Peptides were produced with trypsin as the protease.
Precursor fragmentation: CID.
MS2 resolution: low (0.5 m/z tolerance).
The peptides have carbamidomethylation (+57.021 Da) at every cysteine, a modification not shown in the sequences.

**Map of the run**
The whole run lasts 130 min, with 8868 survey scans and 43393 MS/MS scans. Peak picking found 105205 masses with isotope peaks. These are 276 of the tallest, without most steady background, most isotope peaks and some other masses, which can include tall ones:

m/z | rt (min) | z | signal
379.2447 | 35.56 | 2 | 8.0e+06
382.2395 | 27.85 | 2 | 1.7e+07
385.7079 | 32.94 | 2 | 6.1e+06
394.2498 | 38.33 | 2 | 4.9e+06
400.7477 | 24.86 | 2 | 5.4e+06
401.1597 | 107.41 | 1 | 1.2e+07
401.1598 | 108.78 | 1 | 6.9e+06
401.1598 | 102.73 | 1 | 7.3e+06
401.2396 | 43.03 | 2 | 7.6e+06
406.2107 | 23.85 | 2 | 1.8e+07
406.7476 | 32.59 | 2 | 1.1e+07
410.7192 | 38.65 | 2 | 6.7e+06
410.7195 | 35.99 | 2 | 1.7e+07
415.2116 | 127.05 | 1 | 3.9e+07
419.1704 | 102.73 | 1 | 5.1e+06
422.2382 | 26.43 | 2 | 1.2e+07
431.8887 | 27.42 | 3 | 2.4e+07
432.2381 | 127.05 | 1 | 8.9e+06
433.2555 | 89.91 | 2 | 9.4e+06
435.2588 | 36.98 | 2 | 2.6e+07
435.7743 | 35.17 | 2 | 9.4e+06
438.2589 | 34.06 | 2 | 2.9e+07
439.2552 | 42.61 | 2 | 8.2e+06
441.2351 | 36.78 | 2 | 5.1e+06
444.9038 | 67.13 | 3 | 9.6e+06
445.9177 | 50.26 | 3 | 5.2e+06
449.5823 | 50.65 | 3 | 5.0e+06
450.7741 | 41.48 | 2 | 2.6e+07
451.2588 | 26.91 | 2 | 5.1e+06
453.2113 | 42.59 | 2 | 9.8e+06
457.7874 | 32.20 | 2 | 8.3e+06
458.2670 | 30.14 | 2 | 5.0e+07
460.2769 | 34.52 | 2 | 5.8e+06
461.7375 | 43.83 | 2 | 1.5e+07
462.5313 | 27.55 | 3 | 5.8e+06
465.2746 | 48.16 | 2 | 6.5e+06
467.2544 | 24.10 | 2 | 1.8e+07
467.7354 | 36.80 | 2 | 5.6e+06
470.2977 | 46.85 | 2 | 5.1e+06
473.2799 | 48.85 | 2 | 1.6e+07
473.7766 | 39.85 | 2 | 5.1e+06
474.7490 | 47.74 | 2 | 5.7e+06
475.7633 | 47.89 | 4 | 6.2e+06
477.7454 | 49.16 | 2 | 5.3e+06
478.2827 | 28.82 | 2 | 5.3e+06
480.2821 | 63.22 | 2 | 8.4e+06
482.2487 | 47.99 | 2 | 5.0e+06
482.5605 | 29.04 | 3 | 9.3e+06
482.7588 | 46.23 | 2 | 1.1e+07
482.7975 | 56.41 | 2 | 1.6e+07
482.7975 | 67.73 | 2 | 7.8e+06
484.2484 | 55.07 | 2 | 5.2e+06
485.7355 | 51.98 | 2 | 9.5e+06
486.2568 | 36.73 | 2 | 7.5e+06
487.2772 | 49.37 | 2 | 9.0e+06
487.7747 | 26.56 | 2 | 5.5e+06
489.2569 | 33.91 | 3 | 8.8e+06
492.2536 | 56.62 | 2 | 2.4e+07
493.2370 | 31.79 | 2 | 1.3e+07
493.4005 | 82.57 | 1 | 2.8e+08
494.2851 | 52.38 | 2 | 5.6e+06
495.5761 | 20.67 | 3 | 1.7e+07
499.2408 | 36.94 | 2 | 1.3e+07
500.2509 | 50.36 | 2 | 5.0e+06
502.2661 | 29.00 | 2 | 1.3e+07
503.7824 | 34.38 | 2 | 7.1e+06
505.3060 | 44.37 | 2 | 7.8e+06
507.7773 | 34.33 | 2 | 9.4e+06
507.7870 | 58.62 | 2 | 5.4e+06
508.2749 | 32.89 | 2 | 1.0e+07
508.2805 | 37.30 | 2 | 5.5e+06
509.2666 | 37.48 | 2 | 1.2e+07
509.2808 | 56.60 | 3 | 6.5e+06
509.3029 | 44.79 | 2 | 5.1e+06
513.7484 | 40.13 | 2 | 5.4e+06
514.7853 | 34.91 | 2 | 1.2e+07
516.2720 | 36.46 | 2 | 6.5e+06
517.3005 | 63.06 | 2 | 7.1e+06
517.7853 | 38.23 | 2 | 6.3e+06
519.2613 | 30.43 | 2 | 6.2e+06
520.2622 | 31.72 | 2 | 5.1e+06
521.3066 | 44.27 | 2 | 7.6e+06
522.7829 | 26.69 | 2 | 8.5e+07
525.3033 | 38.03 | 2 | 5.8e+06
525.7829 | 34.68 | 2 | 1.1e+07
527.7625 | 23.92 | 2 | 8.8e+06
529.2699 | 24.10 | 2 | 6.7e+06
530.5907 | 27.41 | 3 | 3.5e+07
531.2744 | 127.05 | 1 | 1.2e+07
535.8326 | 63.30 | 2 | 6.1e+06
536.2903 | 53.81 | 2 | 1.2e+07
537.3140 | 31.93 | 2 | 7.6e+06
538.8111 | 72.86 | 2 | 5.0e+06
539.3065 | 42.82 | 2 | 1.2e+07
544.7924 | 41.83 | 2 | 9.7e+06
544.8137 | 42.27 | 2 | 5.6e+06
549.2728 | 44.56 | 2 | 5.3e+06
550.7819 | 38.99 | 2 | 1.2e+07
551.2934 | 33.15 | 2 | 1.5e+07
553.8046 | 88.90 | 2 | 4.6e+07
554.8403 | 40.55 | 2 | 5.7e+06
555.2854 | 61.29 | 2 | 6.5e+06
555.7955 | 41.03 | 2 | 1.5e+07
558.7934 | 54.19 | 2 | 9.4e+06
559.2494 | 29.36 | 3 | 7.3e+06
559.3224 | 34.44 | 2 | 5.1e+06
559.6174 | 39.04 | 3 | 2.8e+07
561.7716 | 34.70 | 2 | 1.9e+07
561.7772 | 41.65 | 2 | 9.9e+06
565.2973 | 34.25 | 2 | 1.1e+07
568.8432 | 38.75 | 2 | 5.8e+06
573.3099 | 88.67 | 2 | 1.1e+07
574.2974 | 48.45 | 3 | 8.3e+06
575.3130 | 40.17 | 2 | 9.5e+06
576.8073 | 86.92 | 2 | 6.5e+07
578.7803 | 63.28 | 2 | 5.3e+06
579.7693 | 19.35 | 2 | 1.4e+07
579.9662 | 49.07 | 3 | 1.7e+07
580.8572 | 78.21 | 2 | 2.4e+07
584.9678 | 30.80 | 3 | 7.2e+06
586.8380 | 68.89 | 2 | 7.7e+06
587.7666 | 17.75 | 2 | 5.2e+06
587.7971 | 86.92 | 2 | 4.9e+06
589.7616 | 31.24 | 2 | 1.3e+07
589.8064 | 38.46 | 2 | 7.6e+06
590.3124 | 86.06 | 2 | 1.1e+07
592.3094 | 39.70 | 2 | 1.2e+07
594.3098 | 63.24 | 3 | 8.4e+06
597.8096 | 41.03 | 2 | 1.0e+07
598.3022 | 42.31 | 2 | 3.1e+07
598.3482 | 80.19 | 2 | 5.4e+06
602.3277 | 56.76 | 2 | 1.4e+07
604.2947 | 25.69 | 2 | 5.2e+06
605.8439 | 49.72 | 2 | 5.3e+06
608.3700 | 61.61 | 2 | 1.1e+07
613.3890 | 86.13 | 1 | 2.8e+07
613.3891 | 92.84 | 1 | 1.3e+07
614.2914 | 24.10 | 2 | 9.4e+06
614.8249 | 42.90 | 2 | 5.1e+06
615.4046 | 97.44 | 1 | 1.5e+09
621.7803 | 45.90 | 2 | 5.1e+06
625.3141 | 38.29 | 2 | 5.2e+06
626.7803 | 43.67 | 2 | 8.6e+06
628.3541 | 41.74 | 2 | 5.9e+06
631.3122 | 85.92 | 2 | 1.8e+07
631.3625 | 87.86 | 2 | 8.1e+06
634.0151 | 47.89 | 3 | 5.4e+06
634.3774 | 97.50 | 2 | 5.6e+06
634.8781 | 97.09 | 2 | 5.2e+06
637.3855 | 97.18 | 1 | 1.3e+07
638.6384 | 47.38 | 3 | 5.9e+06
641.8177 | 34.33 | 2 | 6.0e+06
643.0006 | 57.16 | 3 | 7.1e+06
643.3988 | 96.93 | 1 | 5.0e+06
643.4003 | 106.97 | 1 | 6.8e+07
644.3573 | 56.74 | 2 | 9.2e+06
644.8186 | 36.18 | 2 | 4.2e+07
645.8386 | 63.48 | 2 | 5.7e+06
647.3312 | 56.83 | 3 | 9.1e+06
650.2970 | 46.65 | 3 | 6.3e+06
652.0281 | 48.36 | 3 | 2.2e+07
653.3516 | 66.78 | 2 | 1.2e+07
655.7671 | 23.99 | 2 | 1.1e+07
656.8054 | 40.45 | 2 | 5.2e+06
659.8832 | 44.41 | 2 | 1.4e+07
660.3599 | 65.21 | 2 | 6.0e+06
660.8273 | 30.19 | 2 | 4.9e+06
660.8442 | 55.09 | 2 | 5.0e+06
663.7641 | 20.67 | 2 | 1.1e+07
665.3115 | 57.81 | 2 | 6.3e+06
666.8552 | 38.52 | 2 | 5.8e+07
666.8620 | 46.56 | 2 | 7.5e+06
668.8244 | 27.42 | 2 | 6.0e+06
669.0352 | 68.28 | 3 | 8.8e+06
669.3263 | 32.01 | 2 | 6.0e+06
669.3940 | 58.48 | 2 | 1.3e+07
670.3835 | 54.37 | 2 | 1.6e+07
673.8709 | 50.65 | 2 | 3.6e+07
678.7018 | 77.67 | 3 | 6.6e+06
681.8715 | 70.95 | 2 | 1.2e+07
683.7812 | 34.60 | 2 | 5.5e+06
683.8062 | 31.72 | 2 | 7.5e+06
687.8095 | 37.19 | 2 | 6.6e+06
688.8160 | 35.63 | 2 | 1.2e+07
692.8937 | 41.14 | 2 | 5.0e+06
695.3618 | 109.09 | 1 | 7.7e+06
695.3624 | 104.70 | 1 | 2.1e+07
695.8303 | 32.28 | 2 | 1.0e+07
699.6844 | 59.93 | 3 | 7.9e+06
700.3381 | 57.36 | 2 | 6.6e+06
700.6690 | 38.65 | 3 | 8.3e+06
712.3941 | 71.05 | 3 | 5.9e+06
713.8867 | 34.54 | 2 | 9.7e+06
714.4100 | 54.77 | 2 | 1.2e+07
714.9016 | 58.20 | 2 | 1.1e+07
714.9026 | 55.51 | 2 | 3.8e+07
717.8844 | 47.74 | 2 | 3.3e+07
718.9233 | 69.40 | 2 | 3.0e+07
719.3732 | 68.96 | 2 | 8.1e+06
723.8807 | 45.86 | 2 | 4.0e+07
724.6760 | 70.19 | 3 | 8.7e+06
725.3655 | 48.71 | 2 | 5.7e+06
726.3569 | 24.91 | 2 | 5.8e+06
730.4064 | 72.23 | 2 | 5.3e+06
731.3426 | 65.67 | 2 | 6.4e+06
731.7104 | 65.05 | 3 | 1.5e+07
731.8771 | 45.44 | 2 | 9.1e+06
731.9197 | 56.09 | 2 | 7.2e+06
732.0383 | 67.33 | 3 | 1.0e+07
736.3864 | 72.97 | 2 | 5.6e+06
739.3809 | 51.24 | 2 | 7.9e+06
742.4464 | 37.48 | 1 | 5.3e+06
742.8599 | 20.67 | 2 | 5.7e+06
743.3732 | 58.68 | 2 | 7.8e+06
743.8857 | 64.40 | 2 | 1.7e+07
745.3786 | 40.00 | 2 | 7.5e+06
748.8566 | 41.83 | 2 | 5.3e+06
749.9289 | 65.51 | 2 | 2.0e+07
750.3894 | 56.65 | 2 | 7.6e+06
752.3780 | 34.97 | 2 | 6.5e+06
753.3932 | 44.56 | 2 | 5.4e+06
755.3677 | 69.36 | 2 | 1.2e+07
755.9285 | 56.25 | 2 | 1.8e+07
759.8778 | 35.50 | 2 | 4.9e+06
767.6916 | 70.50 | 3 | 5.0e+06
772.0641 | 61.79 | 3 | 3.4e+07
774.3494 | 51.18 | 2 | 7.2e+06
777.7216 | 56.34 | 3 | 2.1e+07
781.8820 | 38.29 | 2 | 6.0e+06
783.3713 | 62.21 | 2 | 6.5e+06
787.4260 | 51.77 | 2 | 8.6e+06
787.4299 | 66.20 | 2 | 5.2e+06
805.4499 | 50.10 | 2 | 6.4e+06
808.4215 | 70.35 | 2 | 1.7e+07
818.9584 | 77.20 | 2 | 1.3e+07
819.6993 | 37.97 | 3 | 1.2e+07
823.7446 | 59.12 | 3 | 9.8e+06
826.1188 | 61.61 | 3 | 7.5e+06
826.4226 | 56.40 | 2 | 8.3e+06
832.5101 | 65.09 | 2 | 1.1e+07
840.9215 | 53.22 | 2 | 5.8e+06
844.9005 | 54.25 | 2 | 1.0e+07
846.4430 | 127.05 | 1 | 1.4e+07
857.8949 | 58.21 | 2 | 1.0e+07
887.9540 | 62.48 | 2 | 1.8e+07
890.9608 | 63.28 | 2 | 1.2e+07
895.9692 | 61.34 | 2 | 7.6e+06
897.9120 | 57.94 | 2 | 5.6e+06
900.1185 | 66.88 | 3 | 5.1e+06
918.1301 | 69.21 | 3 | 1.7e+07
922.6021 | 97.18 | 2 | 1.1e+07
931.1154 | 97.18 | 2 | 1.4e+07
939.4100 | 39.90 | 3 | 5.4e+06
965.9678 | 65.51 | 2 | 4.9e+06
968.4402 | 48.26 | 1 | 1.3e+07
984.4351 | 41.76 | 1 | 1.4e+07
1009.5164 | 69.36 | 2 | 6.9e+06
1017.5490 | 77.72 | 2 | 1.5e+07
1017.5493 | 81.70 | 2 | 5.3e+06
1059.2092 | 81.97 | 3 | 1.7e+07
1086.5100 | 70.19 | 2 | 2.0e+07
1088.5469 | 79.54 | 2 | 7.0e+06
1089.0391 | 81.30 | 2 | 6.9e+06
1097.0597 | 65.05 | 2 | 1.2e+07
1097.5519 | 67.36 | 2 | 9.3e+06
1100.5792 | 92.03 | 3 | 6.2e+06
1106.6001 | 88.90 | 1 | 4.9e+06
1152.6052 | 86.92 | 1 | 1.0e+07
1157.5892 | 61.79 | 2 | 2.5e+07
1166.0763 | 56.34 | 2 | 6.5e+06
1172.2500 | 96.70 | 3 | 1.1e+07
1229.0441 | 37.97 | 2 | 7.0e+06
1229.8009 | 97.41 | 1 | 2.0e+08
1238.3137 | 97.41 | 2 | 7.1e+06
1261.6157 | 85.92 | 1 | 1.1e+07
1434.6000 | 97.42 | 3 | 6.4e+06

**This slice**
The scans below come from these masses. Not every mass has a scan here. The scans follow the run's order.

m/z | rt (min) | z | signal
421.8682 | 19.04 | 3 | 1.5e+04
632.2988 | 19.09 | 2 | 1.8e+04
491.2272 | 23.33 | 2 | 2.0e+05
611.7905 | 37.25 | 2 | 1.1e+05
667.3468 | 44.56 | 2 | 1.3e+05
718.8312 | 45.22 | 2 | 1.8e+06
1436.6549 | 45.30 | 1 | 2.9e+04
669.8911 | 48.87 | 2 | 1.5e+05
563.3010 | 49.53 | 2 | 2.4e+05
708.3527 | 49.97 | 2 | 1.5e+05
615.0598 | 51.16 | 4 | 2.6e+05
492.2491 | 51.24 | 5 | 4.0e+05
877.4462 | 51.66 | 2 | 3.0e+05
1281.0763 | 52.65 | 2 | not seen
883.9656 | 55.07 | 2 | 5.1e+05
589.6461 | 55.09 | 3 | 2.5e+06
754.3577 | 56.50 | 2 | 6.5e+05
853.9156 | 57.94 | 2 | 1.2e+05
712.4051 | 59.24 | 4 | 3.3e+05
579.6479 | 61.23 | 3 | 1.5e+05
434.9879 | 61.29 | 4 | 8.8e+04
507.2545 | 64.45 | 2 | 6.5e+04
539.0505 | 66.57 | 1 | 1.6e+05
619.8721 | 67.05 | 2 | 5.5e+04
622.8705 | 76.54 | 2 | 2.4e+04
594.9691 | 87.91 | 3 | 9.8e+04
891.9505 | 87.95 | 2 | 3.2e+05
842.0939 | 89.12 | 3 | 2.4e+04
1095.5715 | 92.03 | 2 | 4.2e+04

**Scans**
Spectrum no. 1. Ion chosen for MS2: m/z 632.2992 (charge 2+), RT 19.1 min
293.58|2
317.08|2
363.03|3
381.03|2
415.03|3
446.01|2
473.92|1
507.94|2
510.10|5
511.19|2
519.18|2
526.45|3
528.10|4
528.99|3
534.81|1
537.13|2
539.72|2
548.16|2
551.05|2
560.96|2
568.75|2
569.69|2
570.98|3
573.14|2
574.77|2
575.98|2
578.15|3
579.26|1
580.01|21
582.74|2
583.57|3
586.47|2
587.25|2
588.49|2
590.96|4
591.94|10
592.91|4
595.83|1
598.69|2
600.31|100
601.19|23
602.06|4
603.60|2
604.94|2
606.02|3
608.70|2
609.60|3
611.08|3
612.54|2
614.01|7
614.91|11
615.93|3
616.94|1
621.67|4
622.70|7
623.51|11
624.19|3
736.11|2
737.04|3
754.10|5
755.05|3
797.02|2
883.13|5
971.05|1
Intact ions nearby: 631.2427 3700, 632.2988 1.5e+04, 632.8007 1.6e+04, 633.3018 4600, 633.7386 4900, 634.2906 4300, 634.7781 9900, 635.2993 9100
Potential peptides:
1) REEIPEESM[+15.9949]K (prob. 90%)
Peak assignments: 415.03 (b3+), 528.10 (b4+), 754.10 (b6+), 883.13 (b7+), 363.03 (y3-H2O+), 755.05 (b6+ isotope)

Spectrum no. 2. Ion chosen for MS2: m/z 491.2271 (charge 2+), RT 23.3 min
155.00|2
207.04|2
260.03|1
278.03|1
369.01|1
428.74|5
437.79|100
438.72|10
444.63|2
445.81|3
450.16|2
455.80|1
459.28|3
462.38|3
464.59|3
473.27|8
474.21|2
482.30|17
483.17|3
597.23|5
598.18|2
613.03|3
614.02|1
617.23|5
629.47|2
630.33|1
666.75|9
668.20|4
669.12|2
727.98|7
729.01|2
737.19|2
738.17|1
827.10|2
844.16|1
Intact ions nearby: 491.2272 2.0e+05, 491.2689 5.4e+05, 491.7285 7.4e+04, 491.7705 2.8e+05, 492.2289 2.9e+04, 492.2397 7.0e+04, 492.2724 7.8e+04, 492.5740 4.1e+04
Potential peptides:
1) GPVDYM[+15.9949]GAR (prob. 90%)
Peak assignments: 613.03 (y5+), 727.98 (y6+), 369.01 (b4+), 482.30 (prec-H2O++), 614.02 (y5+ isotope), 729.01 (y6+ isotope)

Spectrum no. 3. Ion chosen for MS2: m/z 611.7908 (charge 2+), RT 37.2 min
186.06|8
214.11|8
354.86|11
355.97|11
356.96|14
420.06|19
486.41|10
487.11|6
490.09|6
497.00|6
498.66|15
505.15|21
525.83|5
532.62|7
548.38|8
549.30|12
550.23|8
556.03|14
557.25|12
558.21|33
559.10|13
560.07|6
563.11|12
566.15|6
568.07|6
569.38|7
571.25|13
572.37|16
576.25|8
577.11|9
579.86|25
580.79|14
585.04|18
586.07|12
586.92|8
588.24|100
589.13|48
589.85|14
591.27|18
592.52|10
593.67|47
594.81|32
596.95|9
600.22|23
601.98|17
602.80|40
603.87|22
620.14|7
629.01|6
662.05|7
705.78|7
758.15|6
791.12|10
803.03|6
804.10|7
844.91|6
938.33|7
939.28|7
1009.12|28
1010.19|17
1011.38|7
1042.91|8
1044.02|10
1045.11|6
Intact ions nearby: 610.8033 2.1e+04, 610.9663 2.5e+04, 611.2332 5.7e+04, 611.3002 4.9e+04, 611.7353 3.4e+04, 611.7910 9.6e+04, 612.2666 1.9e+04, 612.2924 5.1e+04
Potential peptides:
1) NVAM[+15.9949]ELESASR (prob. 90%)
Peak assignments: 420.06 (y4+), 549.30 (y5+), 938.33 (y8+), 505.15 (y9++), 214.11 (b2+), 186.06 (a2+), 602.80 (prec-H2O++)

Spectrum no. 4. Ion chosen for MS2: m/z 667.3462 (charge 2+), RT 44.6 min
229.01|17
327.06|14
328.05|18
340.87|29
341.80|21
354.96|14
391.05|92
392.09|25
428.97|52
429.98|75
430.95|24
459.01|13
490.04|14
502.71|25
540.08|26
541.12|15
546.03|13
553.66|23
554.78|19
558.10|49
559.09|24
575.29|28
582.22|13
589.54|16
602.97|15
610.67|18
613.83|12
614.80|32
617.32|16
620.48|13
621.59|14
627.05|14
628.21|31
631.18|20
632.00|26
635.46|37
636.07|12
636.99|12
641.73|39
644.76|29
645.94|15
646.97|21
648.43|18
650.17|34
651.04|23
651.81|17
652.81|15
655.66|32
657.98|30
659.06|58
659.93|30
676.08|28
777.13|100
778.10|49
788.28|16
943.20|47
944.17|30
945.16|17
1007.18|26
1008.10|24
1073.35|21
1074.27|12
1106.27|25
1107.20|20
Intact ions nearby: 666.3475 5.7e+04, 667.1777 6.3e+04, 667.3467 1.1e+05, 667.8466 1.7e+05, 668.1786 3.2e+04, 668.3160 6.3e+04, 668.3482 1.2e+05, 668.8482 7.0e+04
Potential peptides:
1) LM[+15.9949]GDLGQIVPM[+15.9949]K (prob. 90%)
Peak assignments: 391.05 (y3+), 788.28 (y7+), 657.98 (prec-H2O++), 392.09 (y3+ isotope)

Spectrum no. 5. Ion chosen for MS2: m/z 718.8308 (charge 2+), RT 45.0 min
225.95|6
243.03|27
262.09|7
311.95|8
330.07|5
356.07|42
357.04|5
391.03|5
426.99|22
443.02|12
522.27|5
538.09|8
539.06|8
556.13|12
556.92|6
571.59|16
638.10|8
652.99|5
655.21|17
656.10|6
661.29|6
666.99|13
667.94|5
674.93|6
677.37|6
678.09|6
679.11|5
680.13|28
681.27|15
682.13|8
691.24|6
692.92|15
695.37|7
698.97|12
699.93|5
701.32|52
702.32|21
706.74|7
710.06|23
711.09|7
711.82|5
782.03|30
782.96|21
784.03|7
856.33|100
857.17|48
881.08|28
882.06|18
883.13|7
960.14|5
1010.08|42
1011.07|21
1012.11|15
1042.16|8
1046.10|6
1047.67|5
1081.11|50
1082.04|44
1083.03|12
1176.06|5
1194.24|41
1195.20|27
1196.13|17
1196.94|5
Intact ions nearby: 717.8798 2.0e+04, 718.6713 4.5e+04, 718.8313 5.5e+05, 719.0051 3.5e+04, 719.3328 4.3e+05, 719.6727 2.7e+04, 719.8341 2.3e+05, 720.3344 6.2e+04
Potential peptides:
1) NQLAEVDEFEDK (prob. 99%)
Peak assignments: 262.09 (y2+), 391.03 (y3+), 666.99 (y5+), 782.03 (y6+), 881.08 (y7+), 1010.08 (y8+), 1081.11 (y9+), 1194.24 (y10+), 243.03 (b2+), 356.07 (b3+), 426.99 (b4+), 556.13 (b5+), 655.21 (b6+), 1046.10 (b9+), 225.95 (b2-NH3+), 638.10 (b6-NH3+), 538.09 (y4+ or b5-H2O+), 357.04 (b3+ isotope), 656.10 (b6+ isotope), 667.94 (y5+ isotope), 882.06 (y7+ isotope), 1011.07 (y8+ isotope), 1195.20 (y10+ isotope)

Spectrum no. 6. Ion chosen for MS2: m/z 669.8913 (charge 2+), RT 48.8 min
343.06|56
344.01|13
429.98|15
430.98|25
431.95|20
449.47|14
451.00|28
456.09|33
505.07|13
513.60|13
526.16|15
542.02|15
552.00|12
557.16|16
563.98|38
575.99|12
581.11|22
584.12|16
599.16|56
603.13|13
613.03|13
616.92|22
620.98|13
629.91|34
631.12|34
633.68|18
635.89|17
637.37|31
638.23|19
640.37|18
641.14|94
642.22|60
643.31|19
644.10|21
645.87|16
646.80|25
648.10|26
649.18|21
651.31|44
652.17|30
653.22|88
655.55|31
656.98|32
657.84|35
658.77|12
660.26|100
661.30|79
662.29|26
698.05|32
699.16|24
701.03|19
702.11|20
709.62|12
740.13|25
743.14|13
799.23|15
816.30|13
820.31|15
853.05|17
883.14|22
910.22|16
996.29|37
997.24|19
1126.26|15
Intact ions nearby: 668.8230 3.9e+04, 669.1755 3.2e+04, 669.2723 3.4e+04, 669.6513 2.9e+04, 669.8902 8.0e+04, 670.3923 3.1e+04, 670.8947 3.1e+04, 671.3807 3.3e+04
Potential peptides:
1) LVSEGLVGQLPAR (prob. 99%)
Peak assignments: 343.06 (y3+), 456.09 (y4+), 584.12 (y5+), 641.14 (y6+), 740.13 (y7+), 910.22 (y9+), 1126.26 (y11+), 563.98 (y11++), 599.16 (b6+), 698.05 (b7+), 883.14 (b9+), 996.29 (b10+), 581.11 (b6-H2O+), 997.24 (b10+ isotope)

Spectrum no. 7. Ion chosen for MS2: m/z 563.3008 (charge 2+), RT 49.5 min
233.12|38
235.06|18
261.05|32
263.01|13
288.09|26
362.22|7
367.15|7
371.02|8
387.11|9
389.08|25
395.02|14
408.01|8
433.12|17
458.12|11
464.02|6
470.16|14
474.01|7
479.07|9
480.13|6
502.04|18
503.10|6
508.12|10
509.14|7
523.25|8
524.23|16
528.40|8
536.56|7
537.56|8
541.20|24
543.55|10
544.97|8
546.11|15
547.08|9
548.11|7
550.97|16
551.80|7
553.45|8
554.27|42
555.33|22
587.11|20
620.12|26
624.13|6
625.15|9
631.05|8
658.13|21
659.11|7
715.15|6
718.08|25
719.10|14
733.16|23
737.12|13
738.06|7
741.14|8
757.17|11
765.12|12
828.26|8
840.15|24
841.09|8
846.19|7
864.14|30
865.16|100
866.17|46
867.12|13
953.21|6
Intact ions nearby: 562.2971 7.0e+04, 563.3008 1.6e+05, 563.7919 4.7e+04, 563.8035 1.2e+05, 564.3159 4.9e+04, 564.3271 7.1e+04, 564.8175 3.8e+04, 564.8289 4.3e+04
Potential peptides:
1) FIFSEINQK (prob. 55%)
2) another sequence or form (prob. 45%)
Peak assignments: 389.08 (y3+), 502.04 (y4+), 631.05 (y5+), 718.08 (y6+), 865.16 (y7+), 433.12 (y7++), 261.05 (b2+), 408.01 (b3+), 624.13 (b5+), 737.12 (b6+), 371.02 (y3-H2O+), 233.12 (a2+), 554.27 (prec-H2O++), 503.10 (y4+ isotope), 738.06 (b6+ isotope), 866.17 (y7+ isotope)

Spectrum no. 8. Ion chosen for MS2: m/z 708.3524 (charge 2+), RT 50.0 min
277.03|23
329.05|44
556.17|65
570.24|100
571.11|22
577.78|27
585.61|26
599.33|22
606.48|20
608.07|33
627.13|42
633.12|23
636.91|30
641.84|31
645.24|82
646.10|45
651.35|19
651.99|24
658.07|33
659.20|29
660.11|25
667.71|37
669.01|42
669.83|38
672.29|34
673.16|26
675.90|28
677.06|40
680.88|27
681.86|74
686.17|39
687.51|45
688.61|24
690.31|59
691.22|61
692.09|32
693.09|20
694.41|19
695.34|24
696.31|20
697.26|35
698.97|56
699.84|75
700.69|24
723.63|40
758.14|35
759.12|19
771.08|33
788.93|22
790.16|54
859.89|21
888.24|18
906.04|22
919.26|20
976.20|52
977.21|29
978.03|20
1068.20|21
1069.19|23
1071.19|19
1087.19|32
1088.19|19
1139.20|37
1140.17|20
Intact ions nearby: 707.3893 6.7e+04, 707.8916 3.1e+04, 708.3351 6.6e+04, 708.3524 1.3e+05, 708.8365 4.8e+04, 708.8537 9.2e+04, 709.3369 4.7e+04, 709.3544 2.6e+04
Potential peptides:
1) LYYGEYANLGPR (prob. 99%)
Peak assignments: 329.05 (y3+), 556.17 (y5+), 627.13 (y6+), 790.16 (y7+), 919.26 (y8+), 976.20 (y9+), 1139.20 (y10+), 570.24 (y10++), 277.03 (b2+), 1087.19 (b9+), 608.07 (b5-H2O+), 1069.19 (b9-H2O+), 698.97 (prec-H2O++), 977.21 (y9+ isotope), 1088.19 (b9+ isotope), 1140.17 (y10+ isotope)

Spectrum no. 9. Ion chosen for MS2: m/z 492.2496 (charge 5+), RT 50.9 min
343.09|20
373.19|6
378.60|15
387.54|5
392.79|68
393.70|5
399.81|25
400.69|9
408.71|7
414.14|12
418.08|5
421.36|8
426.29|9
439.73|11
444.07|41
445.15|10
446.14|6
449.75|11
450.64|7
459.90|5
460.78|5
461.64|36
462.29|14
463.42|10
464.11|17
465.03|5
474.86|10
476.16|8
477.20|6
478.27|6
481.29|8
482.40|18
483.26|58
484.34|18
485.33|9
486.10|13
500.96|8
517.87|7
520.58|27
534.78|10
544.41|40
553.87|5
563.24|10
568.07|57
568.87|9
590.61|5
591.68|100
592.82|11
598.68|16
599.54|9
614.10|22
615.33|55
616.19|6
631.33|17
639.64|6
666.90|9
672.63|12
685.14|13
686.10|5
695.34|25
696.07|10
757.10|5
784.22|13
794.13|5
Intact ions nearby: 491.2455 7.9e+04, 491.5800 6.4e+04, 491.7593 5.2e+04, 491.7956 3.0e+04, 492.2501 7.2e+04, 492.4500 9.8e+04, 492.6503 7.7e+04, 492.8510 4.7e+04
Potential peptides:
1) IEEEIAAAAAVGAGGLAFHEHHEK (prob. 99%)
Peak assignments: 482.40 (y7++), 666.90 (y12++), 695.34 (y13++), 544.41 (y16+++), 568.07 (y17+++), 591.68 (y18+++), 615.33 (y19+++), 563.24 (b12++), 483.26 (b4-H2O+), 484.34 (b4-H2O+ isotope)

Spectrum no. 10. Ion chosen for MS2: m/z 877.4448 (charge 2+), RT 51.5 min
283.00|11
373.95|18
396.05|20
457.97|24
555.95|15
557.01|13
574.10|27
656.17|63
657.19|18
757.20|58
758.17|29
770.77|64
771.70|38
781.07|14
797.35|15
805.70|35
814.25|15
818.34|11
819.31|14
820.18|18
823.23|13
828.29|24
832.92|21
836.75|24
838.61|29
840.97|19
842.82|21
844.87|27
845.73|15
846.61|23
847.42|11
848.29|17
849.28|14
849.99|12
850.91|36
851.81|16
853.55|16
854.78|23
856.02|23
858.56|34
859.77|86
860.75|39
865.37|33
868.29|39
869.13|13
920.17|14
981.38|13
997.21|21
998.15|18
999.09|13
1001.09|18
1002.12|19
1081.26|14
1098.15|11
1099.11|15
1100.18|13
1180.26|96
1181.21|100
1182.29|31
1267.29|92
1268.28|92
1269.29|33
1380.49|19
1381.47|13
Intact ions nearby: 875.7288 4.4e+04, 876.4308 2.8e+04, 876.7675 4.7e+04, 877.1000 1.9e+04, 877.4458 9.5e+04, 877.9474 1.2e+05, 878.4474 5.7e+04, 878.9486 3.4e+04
Potential peptides:
1) VNCISPYYTPTPLTK (prob. 99%)
Peak assignments: 457.97 (y4+), 656.17 (y6+), 757.20 (y7+), 920.17 (y8+), 1180.26 (y10+), 1267.29 (y11+), 1380.49 (y12+), 770.77 (y13++), 373.95 (b3+), 574.10 (b5+), 997.21 (b8+), 1098.15 (b9+), 555.95 (b5-H2O+), 1081.26 (b9-NH3+), 868.29 (prec-H2O++), 657.19 (y6+ isotope), 758.17 (y7+ isotope), 1381.47 (y12+ isotope)

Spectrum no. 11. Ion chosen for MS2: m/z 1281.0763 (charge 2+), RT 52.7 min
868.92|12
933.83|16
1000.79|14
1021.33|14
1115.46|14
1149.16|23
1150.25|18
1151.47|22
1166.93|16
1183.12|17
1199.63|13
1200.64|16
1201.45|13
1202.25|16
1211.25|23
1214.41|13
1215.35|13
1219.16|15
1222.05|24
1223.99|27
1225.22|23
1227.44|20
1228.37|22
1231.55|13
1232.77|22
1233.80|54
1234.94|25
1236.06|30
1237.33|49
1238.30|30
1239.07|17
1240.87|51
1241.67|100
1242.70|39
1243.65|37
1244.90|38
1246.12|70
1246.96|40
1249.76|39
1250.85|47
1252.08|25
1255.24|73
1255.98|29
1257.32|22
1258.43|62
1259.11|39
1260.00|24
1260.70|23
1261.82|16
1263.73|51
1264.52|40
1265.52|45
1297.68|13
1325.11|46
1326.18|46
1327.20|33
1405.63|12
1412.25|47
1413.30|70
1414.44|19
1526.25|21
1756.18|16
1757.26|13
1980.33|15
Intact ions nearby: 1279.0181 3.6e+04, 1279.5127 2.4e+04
Potential peptides:
1) EVYEGEVTELSPEETESATGGYGK (prob. 60%)
2) another sequence or form (prob. 40%)
Peak assignments: 868.92 (y9+), 1228.37 (y12+), 1325.11 (y13+), 1412.25 (y14+), 1166.93 (y22++), 1149.16 (b10+), 1236.06 (b11+), 1150.25 (b10+ isotope), 1326.18 (y13+ isotope)

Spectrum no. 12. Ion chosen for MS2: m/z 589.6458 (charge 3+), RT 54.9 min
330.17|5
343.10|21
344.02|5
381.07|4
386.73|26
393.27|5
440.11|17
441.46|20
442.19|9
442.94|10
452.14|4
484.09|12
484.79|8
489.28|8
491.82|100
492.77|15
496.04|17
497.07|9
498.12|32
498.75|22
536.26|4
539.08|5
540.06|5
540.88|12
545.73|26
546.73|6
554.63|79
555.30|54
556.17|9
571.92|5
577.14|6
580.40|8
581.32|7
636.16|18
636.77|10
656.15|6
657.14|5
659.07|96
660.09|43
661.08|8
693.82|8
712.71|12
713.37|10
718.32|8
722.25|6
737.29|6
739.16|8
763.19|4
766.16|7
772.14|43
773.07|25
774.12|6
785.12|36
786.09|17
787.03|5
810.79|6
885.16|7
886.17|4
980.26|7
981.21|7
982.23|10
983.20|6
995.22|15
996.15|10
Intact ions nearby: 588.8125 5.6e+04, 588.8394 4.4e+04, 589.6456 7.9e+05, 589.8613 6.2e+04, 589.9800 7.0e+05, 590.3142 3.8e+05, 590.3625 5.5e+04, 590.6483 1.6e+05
Potential peptides:
1) KLTPTDEPLLYDSFK (prob. 99%)
Peak assignments: 381.07 (y3+), 496.04 (y4+), 659.07 (y5+), 772.14 (y6+), 386.73 (y6++), 885.16 (y7+), 442.94 (y7++), 982.23 (y8+), 491.82 (y8++), 712.71 (y12++), 763.19 (y13++), 343.10 (b3+), 440.11 (b4+), 656.15 (b6+), 785.12 (b7+), 441.46 (b8++), 995.22 (b9+), 498.12 (b9++), 554.63 (b10++), 636.16 (b11++), 693.82 (b12++), 737.29 (b13++), 545.73 (b10-H2O++), 660.09 (y5+ isotope), 773.07 (y6+ isotope), 786.09 (b7+ isotope), 886.17 (y7+ isotope), 983.20 (y8+ isotope), 996.15 (b9+ isotope)

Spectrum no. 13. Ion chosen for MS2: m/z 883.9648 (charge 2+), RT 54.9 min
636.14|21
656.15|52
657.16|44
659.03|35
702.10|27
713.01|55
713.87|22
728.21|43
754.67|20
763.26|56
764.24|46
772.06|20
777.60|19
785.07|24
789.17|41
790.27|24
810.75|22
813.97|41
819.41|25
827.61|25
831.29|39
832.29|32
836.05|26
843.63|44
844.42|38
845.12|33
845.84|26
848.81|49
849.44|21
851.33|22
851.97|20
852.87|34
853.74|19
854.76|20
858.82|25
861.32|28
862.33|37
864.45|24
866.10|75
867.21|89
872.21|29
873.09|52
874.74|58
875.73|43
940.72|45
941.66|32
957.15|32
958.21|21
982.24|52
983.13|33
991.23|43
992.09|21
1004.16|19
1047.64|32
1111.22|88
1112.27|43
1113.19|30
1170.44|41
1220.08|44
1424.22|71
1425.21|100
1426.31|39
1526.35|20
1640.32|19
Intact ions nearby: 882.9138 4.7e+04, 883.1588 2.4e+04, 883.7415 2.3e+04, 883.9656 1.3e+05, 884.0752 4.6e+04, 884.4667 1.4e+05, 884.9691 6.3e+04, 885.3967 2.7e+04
The same neutral mass as scan 12, at another charge and at about the same time. Shared peaks include that scan's b6+, b7+, b11++, y5+, y6+, y8+ and y13++.
Potential peptides:
1) KLTPTDEPLLYDSFK (prob. 99%)
Peak assignments: 659.03 (y5+), 772.06 (y6+), 982.24 (y8+), 1111.22 (y9+), 1424.22 (y12+), 763.26 (y13++), 656.15 (b6+), 785.07 (b7+), 636.14 (b11++), 810.75 (b14++ or y14-H2O++), 874.74 (prec-H2O++), 983.13 (y8+ isotope), 1112.27 (y9+ isotope)

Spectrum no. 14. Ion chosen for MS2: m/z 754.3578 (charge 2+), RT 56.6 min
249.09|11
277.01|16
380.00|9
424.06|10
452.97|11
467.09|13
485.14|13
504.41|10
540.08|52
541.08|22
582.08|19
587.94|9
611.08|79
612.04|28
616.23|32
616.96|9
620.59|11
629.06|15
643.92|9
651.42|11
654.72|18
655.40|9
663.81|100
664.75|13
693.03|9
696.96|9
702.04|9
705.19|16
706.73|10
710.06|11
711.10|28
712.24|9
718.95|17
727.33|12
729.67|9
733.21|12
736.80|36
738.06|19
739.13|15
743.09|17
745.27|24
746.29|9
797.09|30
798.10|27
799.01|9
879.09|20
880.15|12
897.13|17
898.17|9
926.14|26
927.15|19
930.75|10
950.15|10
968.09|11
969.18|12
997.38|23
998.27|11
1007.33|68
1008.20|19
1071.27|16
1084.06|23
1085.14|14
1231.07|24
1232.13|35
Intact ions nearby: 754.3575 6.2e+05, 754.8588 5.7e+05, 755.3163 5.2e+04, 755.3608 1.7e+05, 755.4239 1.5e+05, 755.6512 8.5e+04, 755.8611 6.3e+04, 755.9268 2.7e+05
Potential peptides:
1) YLFSAESVASDRY (prob. 99%)
Peak assignments: 452.97 (y3+), 540.08 (y4+), 611.08 (y5+), 710.06 (y6+), 797.09 (y7+), 926.14 (y8+), 997.38 (y9+), 616.23 (y11++), 277.01 (b2+), 424.06 (b3+), 582.08 (b5+), 711.10 (b6+), 897.13 (b8+), 968.09 (b9+), 950.15 (b9-H2O+), 663.81 (b12++ or y12-H2O++), 693.03 (b6-H2O+ or y6-NH3+), 745.27 (prec-H2O++), 541.08 (y4+ isotope), 612.04 (y5+ isotope), 712.24 (b6+ isotope), 898.17 (b8+ isotope), 927.15 (y8+ isotope), 998.27 (y9+ isotope)

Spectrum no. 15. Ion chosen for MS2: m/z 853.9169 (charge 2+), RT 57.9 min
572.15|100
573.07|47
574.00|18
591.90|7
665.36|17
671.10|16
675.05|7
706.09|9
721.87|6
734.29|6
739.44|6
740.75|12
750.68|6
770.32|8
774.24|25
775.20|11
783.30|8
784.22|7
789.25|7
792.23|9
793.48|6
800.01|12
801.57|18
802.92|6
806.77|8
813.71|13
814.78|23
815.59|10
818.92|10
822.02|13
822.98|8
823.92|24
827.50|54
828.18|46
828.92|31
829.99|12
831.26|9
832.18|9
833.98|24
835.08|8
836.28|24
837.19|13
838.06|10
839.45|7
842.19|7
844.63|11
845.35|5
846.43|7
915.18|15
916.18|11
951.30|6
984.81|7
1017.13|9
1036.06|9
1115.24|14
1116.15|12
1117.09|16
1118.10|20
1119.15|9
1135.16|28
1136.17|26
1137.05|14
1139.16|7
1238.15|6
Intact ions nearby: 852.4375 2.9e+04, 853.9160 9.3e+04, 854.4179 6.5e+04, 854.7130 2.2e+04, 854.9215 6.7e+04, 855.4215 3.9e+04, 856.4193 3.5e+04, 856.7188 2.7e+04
Potential peptides:
1) TEFDVSIDEVPSNVR (prob. 98%)
Peak assignments: 572.15 (y5+), 671.10 (y6+), 800.01 (y7+), 915.18 (y8+), 1115.24 (y10+), 665.36 (y12++), 591.90 (b5+), 792.23 (b7+), 1036.06 (b9+), 1135.16 (b10+), 844.63 (prec-H2O++), 573.07 (y5+ isotope), 916.18 (y8+ isotope), 1116.15 (y10+ isotope)

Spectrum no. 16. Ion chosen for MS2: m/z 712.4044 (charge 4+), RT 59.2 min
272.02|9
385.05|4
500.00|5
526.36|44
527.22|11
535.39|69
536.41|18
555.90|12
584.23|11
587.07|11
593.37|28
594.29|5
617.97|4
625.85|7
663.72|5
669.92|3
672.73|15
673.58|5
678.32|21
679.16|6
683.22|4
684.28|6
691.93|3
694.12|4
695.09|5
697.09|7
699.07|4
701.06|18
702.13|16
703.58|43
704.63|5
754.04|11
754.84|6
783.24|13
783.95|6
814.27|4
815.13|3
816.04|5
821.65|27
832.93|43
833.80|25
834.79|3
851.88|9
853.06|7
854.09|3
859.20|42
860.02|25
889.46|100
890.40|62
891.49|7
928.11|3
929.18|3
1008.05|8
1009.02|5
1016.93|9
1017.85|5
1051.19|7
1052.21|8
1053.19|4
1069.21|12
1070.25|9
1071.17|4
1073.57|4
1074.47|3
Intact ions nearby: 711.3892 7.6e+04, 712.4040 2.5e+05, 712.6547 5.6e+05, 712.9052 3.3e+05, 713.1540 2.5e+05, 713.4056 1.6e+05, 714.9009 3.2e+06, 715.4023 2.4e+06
Potential peptides:
1) FKPKPIPIGPPPPPSGGLPGTLNSDLPR (prob. 90%)
Peak assignments: 272.02 (y2+), 385.05 (y3+), 500.00 (y4+), 587.07 (y5+), 701.06 (y6+), 814.27 (y7+), 1069.21 (y10+), 535.39 (y10++), 832.93 (b17++), 889.46 (b18++), 593.37 (b18+++), 1016.93 (b21++), 678.32 (b21+++), 1073.57 (b22++), 754.04 (b23+++), 783.24 (b24+++), 859.20 (b26+++), 1008.05 (b21-H2O++), 1070.25 (y10+ isotope)

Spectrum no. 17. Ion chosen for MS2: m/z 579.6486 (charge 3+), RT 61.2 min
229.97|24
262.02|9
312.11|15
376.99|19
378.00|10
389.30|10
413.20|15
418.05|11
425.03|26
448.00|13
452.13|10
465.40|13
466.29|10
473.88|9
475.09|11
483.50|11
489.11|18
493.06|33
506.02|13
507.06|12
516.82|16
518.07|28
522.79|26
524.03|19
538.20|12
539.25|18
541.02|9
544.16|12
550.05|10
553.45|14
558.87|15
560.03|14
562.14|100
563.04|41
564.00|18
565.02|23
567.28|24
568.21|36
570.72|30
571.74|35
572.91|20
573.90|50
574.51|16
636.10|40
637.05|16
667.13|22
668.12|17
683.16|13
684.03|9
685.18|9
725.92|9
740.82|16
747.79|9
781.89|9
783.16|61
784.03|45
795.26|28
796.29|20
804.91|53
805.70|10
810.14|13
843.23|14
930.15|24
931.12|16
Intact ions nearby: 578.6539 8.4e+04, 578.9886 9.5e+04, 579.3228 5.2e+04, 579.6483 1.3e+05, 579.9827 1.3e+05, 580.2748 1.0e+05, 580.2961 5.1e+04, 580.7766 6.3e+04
Potential peptides:
1) KEDQLASAVQELLHR (prob. 99%)
Peak assignments: 312.11 (y2+), 425.03 (y3+), 538.20 (y4+), 795.26 (y6+), 562.14 (y10++), 804.91 (y14++), 843.23 (b8+), 781.89 (b14++), 229.97 (a2+), 667.13 (y5+ or b6-H2O+), 573.90 (prec-H2O+++)

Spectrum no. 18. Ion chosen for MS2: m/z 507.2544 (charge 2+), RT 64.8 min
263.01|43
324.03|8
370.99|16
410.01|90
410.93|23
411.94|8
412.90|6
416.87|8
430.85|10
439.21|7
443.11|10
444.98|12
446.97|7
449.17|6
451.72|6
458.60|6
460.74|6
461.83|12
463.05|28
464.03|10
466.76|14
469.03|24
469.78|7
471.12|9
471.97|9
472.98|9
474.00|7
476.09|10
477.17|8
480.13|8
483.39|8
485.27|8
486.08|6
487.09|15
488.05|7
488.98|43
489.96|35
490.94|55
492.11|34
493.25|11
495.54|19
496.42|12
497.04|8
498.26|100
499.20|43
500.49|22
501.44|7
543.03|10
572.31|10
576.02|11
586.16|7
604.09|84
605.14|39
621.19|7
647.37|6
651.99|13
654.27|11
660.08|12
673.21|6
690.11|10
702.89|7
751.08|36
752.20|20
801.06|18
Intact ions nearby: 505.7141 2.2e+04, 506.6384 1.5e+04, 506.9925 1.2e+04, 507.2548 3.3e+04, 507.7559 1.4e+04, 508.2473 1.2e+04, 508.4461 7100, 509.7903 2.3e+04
Potential peptides: not identified

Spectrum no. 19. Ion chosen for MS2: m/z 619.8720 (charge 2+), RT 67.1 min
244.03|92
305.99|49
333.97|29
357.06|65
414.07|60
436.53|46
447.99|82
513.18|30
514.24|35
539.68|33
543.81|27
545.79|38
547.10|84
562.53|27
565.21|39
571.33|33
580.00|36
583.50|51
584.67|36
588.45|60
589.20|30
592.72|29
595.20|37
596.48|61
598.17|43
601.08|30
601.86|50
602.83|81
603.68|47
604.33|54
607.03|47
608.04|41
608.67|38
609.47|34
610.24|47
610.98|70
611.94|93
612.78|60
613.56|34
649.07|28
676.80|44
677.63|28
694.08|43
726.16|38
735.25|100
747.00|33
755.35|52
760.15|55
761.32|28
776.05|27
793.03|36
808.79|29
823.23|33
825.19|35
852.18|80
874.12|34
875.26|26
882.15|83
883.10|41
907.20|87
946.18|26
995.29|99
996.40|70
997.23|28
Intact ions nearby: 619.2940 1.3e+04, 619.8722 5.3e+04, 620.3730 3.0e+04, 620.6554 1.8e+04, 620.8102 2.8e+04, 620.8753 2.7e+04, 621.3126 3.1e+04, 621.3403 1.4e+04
Potential peptides:
1) LADALELVGIPK (prob. 99%)
Peak assignments: 244.03 (y2+), 357.06 (y3+), 414.07 (y4+), 513.18 (y5+), 755.35 (y7+), 726.16 (b7+), 610.98 (prec-H2O++)

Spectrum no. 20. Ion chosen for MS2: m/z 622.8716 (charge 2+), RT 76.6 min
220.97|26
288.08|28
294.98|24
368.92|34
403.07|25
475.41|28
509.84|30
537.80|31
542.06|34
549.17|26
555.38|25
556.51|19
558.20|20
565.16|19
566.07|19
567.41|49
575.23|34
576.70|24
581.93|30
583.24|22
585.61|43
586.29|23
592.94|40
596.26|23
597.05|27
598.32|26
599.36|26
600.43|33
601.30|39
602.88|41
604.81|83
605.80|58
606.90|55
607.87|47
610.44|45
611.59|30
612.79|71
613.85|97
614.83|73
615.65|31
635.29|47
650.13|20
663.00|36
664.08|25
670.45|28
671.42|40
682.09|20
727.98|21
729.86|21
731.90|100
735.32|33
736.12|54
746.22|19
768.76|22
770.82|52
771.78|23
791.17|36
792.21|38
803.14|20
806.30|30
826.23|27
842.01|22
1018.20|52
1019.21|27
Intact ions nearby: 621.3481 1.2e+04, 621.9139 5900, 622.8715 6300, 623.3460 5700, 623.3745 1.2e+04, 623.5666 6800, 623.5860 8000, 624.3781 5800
Potential peptides:
1) LINLQFLDLR (prob. 50%)
2) LINLQFLDIR (prob. 50%)
I/L variants: identical fragment masses.
Peak assignments under the best match: 288.08 (y2+), 403.07 (y3+), 663.00 (y5+), 791.17 (y6+), 1018.20 (y8+), 509.84 (y8++), 581.93 (b5+), 565.16 (b5-NH3+), 613.85 (prec-H2O++), 1019.21 (y8+ isotope)

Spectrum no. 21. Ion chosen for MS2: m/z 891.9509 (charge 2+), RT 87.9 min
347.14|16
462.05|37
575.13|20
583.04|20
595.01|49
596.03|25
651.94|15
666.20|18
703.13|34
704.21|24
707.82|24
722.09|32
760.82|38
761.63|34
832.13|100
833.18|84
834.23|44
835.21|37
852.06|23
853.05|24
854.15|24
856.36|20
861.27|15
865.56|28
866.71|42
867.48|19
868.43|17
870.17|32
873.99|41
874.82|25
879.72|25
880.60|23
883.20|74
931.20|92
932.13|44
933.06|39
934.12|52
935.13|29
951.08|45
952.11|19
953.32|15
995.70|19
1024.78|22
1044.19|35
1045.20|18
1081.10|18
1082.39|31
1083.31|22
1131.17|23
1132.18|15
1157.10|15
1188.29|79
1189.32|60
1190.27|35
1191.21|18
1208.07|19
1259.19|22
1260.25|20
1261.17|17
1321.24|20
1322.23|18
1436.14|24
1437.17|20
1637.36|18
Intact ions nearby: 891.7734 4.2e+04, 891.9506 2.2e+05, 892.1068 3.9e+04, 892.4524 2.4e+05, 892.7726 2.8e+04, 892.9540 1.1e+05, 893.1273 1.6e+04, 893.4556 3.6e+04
Potential peptides:
1) DFFNAGSLVEQLDSIK (prob. 99%)
Peak assignments: 347.14 (y3+), 462.05 (y4+), 575.13 (y5+), 703.13 (y6+), 832.13 (y7+), 931.20 (y8+), 1044.19 (y9+), 1131.17 (y10+), 1188.29 (y11+), 1259.19 (y12+), 760.82 (y14++), 595.01 (b5+), 651.94 (b6+), 852.06 (b8+), 951.08 (b9+), 1208.07 (b11+), 1321.24 (b12+), 722.09 (b7-NH3+), 596.03 (b5+ isotope), 932.13 (y8+ isotope), 952.11 (b9+ isotope), 1045.20 (y9+ isotope), 1132.18 (y10+ isotope), 1189.32 (y11+ isotope), 1260.25 (y12+ isotope), 1322.23 (b12+ isotope)

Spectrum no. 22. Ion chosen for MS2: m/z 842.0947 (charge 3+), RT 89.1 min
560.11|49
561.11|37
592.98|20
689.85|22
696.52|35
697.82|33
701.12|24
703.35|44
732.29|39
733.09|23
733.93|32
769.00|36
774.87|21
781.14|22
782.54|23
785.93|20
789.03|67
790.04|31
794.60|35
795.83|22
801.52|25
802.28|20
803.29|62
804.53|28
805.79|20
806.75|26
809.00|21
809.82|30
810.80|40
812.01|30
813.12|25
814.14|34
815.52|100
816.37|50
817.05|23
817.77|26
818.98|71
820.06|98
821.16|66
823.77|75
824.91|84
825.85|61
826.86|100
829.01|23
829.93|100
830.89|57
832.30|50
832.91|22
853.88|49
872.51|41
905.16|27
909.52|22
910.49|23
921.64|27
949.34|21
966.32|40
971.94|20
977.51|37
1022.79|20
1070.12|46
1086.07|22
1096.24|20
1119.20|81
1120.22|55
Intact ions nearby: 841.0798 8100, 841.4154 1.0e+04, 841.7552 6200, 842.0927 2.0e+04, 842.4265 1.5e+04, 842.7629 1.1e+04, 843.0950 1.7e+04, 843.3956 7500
Potential peptides:
1) SDYQVIIELACIPSAEEQLAFK (prob. 90%)
Peak assignments: 732.29 (y13++), 789.03 (y14++), 853.88 (y15++), 703.35 (b12++)

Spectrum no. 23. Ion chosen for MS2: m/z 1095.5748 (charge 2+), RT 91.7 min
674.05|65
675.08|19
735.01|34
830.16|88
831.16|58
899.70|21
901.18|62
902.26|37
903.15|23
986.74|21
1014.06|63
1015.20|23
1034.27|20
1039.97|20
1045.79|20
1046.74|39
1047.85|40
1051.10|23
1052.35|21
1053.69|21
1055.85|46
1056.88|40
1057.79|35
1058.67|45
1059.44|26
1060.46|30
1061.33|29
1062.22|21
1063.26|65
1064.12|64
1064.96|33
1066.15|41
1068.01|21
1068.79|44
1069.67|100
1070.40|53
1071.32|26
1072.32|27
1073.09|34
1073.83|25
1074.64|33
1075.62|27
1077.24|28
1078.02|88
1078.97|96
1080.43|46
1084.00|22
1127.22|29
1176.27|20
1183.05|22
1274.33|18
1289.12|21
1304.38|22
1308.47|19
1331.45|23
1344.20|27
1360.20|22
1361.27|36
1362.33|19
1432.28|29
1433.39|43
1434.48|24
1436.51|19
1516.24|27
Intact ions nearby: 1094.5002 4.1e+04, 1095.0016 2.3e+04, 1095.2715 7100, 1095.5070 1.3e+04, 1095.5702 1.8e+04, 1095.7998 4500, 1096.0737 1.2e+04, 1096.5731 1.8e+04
Potential peptides:
1) IADEDTITGFLLAGVGDVDIR (prob. 45%)
2) another sequence or form (prob. 55%)
Peak assignments: 674.05 (y6+), 830.16 (y8+), 901.18 (y9+), 1274.33 (y12+), 1331.45 (y13+), 1063.26 (b10+), 1176.27 (b11+), 675.08 (y6+ isotope), 831.16 (y8+ isotope), 902.26 (y9+ isotope)

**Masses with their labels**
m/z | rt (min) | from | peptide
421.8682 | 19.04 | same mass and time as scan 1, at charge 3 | REEIPEESM[+15.9949]K
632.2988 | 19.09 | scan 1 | REEIPEESM[+15.9949]K
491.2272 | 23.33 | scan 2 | GPVDYM[+15.9949]GAR
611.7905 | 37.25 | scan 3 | NVAM[+15.9949]ELESASR
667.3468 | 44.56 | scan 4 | LM[+15.9949]GDLGQIVPM[+15.9949]K
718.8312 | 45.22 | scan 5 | NQLAEVDEFEDK
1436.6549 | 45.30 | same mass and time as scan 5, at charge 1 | NQLAEVDEFEDK
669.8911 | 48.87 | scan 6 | LVSEGLVGQLPAR
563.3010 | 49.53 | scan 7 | FIFSEINQK (uncertain)
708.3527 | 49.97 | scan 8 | LYYGEYANLGPR
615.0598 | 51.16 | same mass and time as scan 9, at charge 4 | IEEEIAAAAAVGAGGLAFHEHHEK
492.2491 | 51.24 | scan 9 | IEEEIAAAAAVGAGGLAFHEHHEK
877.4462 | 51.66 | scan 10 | VNCISPYYTPTPLTK
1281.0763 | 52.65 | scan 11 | EVYEGEVTELSPEETESATGGYGK (uncertain)
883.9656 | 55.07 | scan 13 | KLTPTDEPLLYDSFK
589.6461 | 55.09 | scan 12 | KLTPTDEPLLYDSFK
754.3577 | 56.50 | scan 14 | YLFSAESVASDRY
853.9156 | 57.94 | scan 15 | TEFDVSIDEVPSNVR
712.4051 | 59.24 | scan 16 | FKPKPIPIGPPPPPSGGLPGTLNSDLPR
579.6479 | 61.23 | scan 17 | KEDQLASAVQELLHR
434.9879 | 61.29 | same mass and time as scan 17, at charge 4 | KEDQLASAVQELLHR
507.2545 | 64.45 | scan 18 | no label
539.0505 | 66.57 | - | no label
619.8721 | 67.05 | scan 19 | LADALELVGIPK
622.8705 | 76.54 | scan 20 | LINLQFLDLR (I or L uncertain)
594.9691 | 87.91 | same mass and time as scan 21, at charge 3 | DFFNAGSLVEQLDSIK
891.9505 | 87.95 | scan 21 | DFFNAGSLVEQLDSIK
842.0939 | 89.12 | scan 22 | SDYQVIIELACIPSAEEQLAFK
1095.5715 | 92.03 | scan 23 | IADEDTITGFLLAGVGDVDIR (only a guess)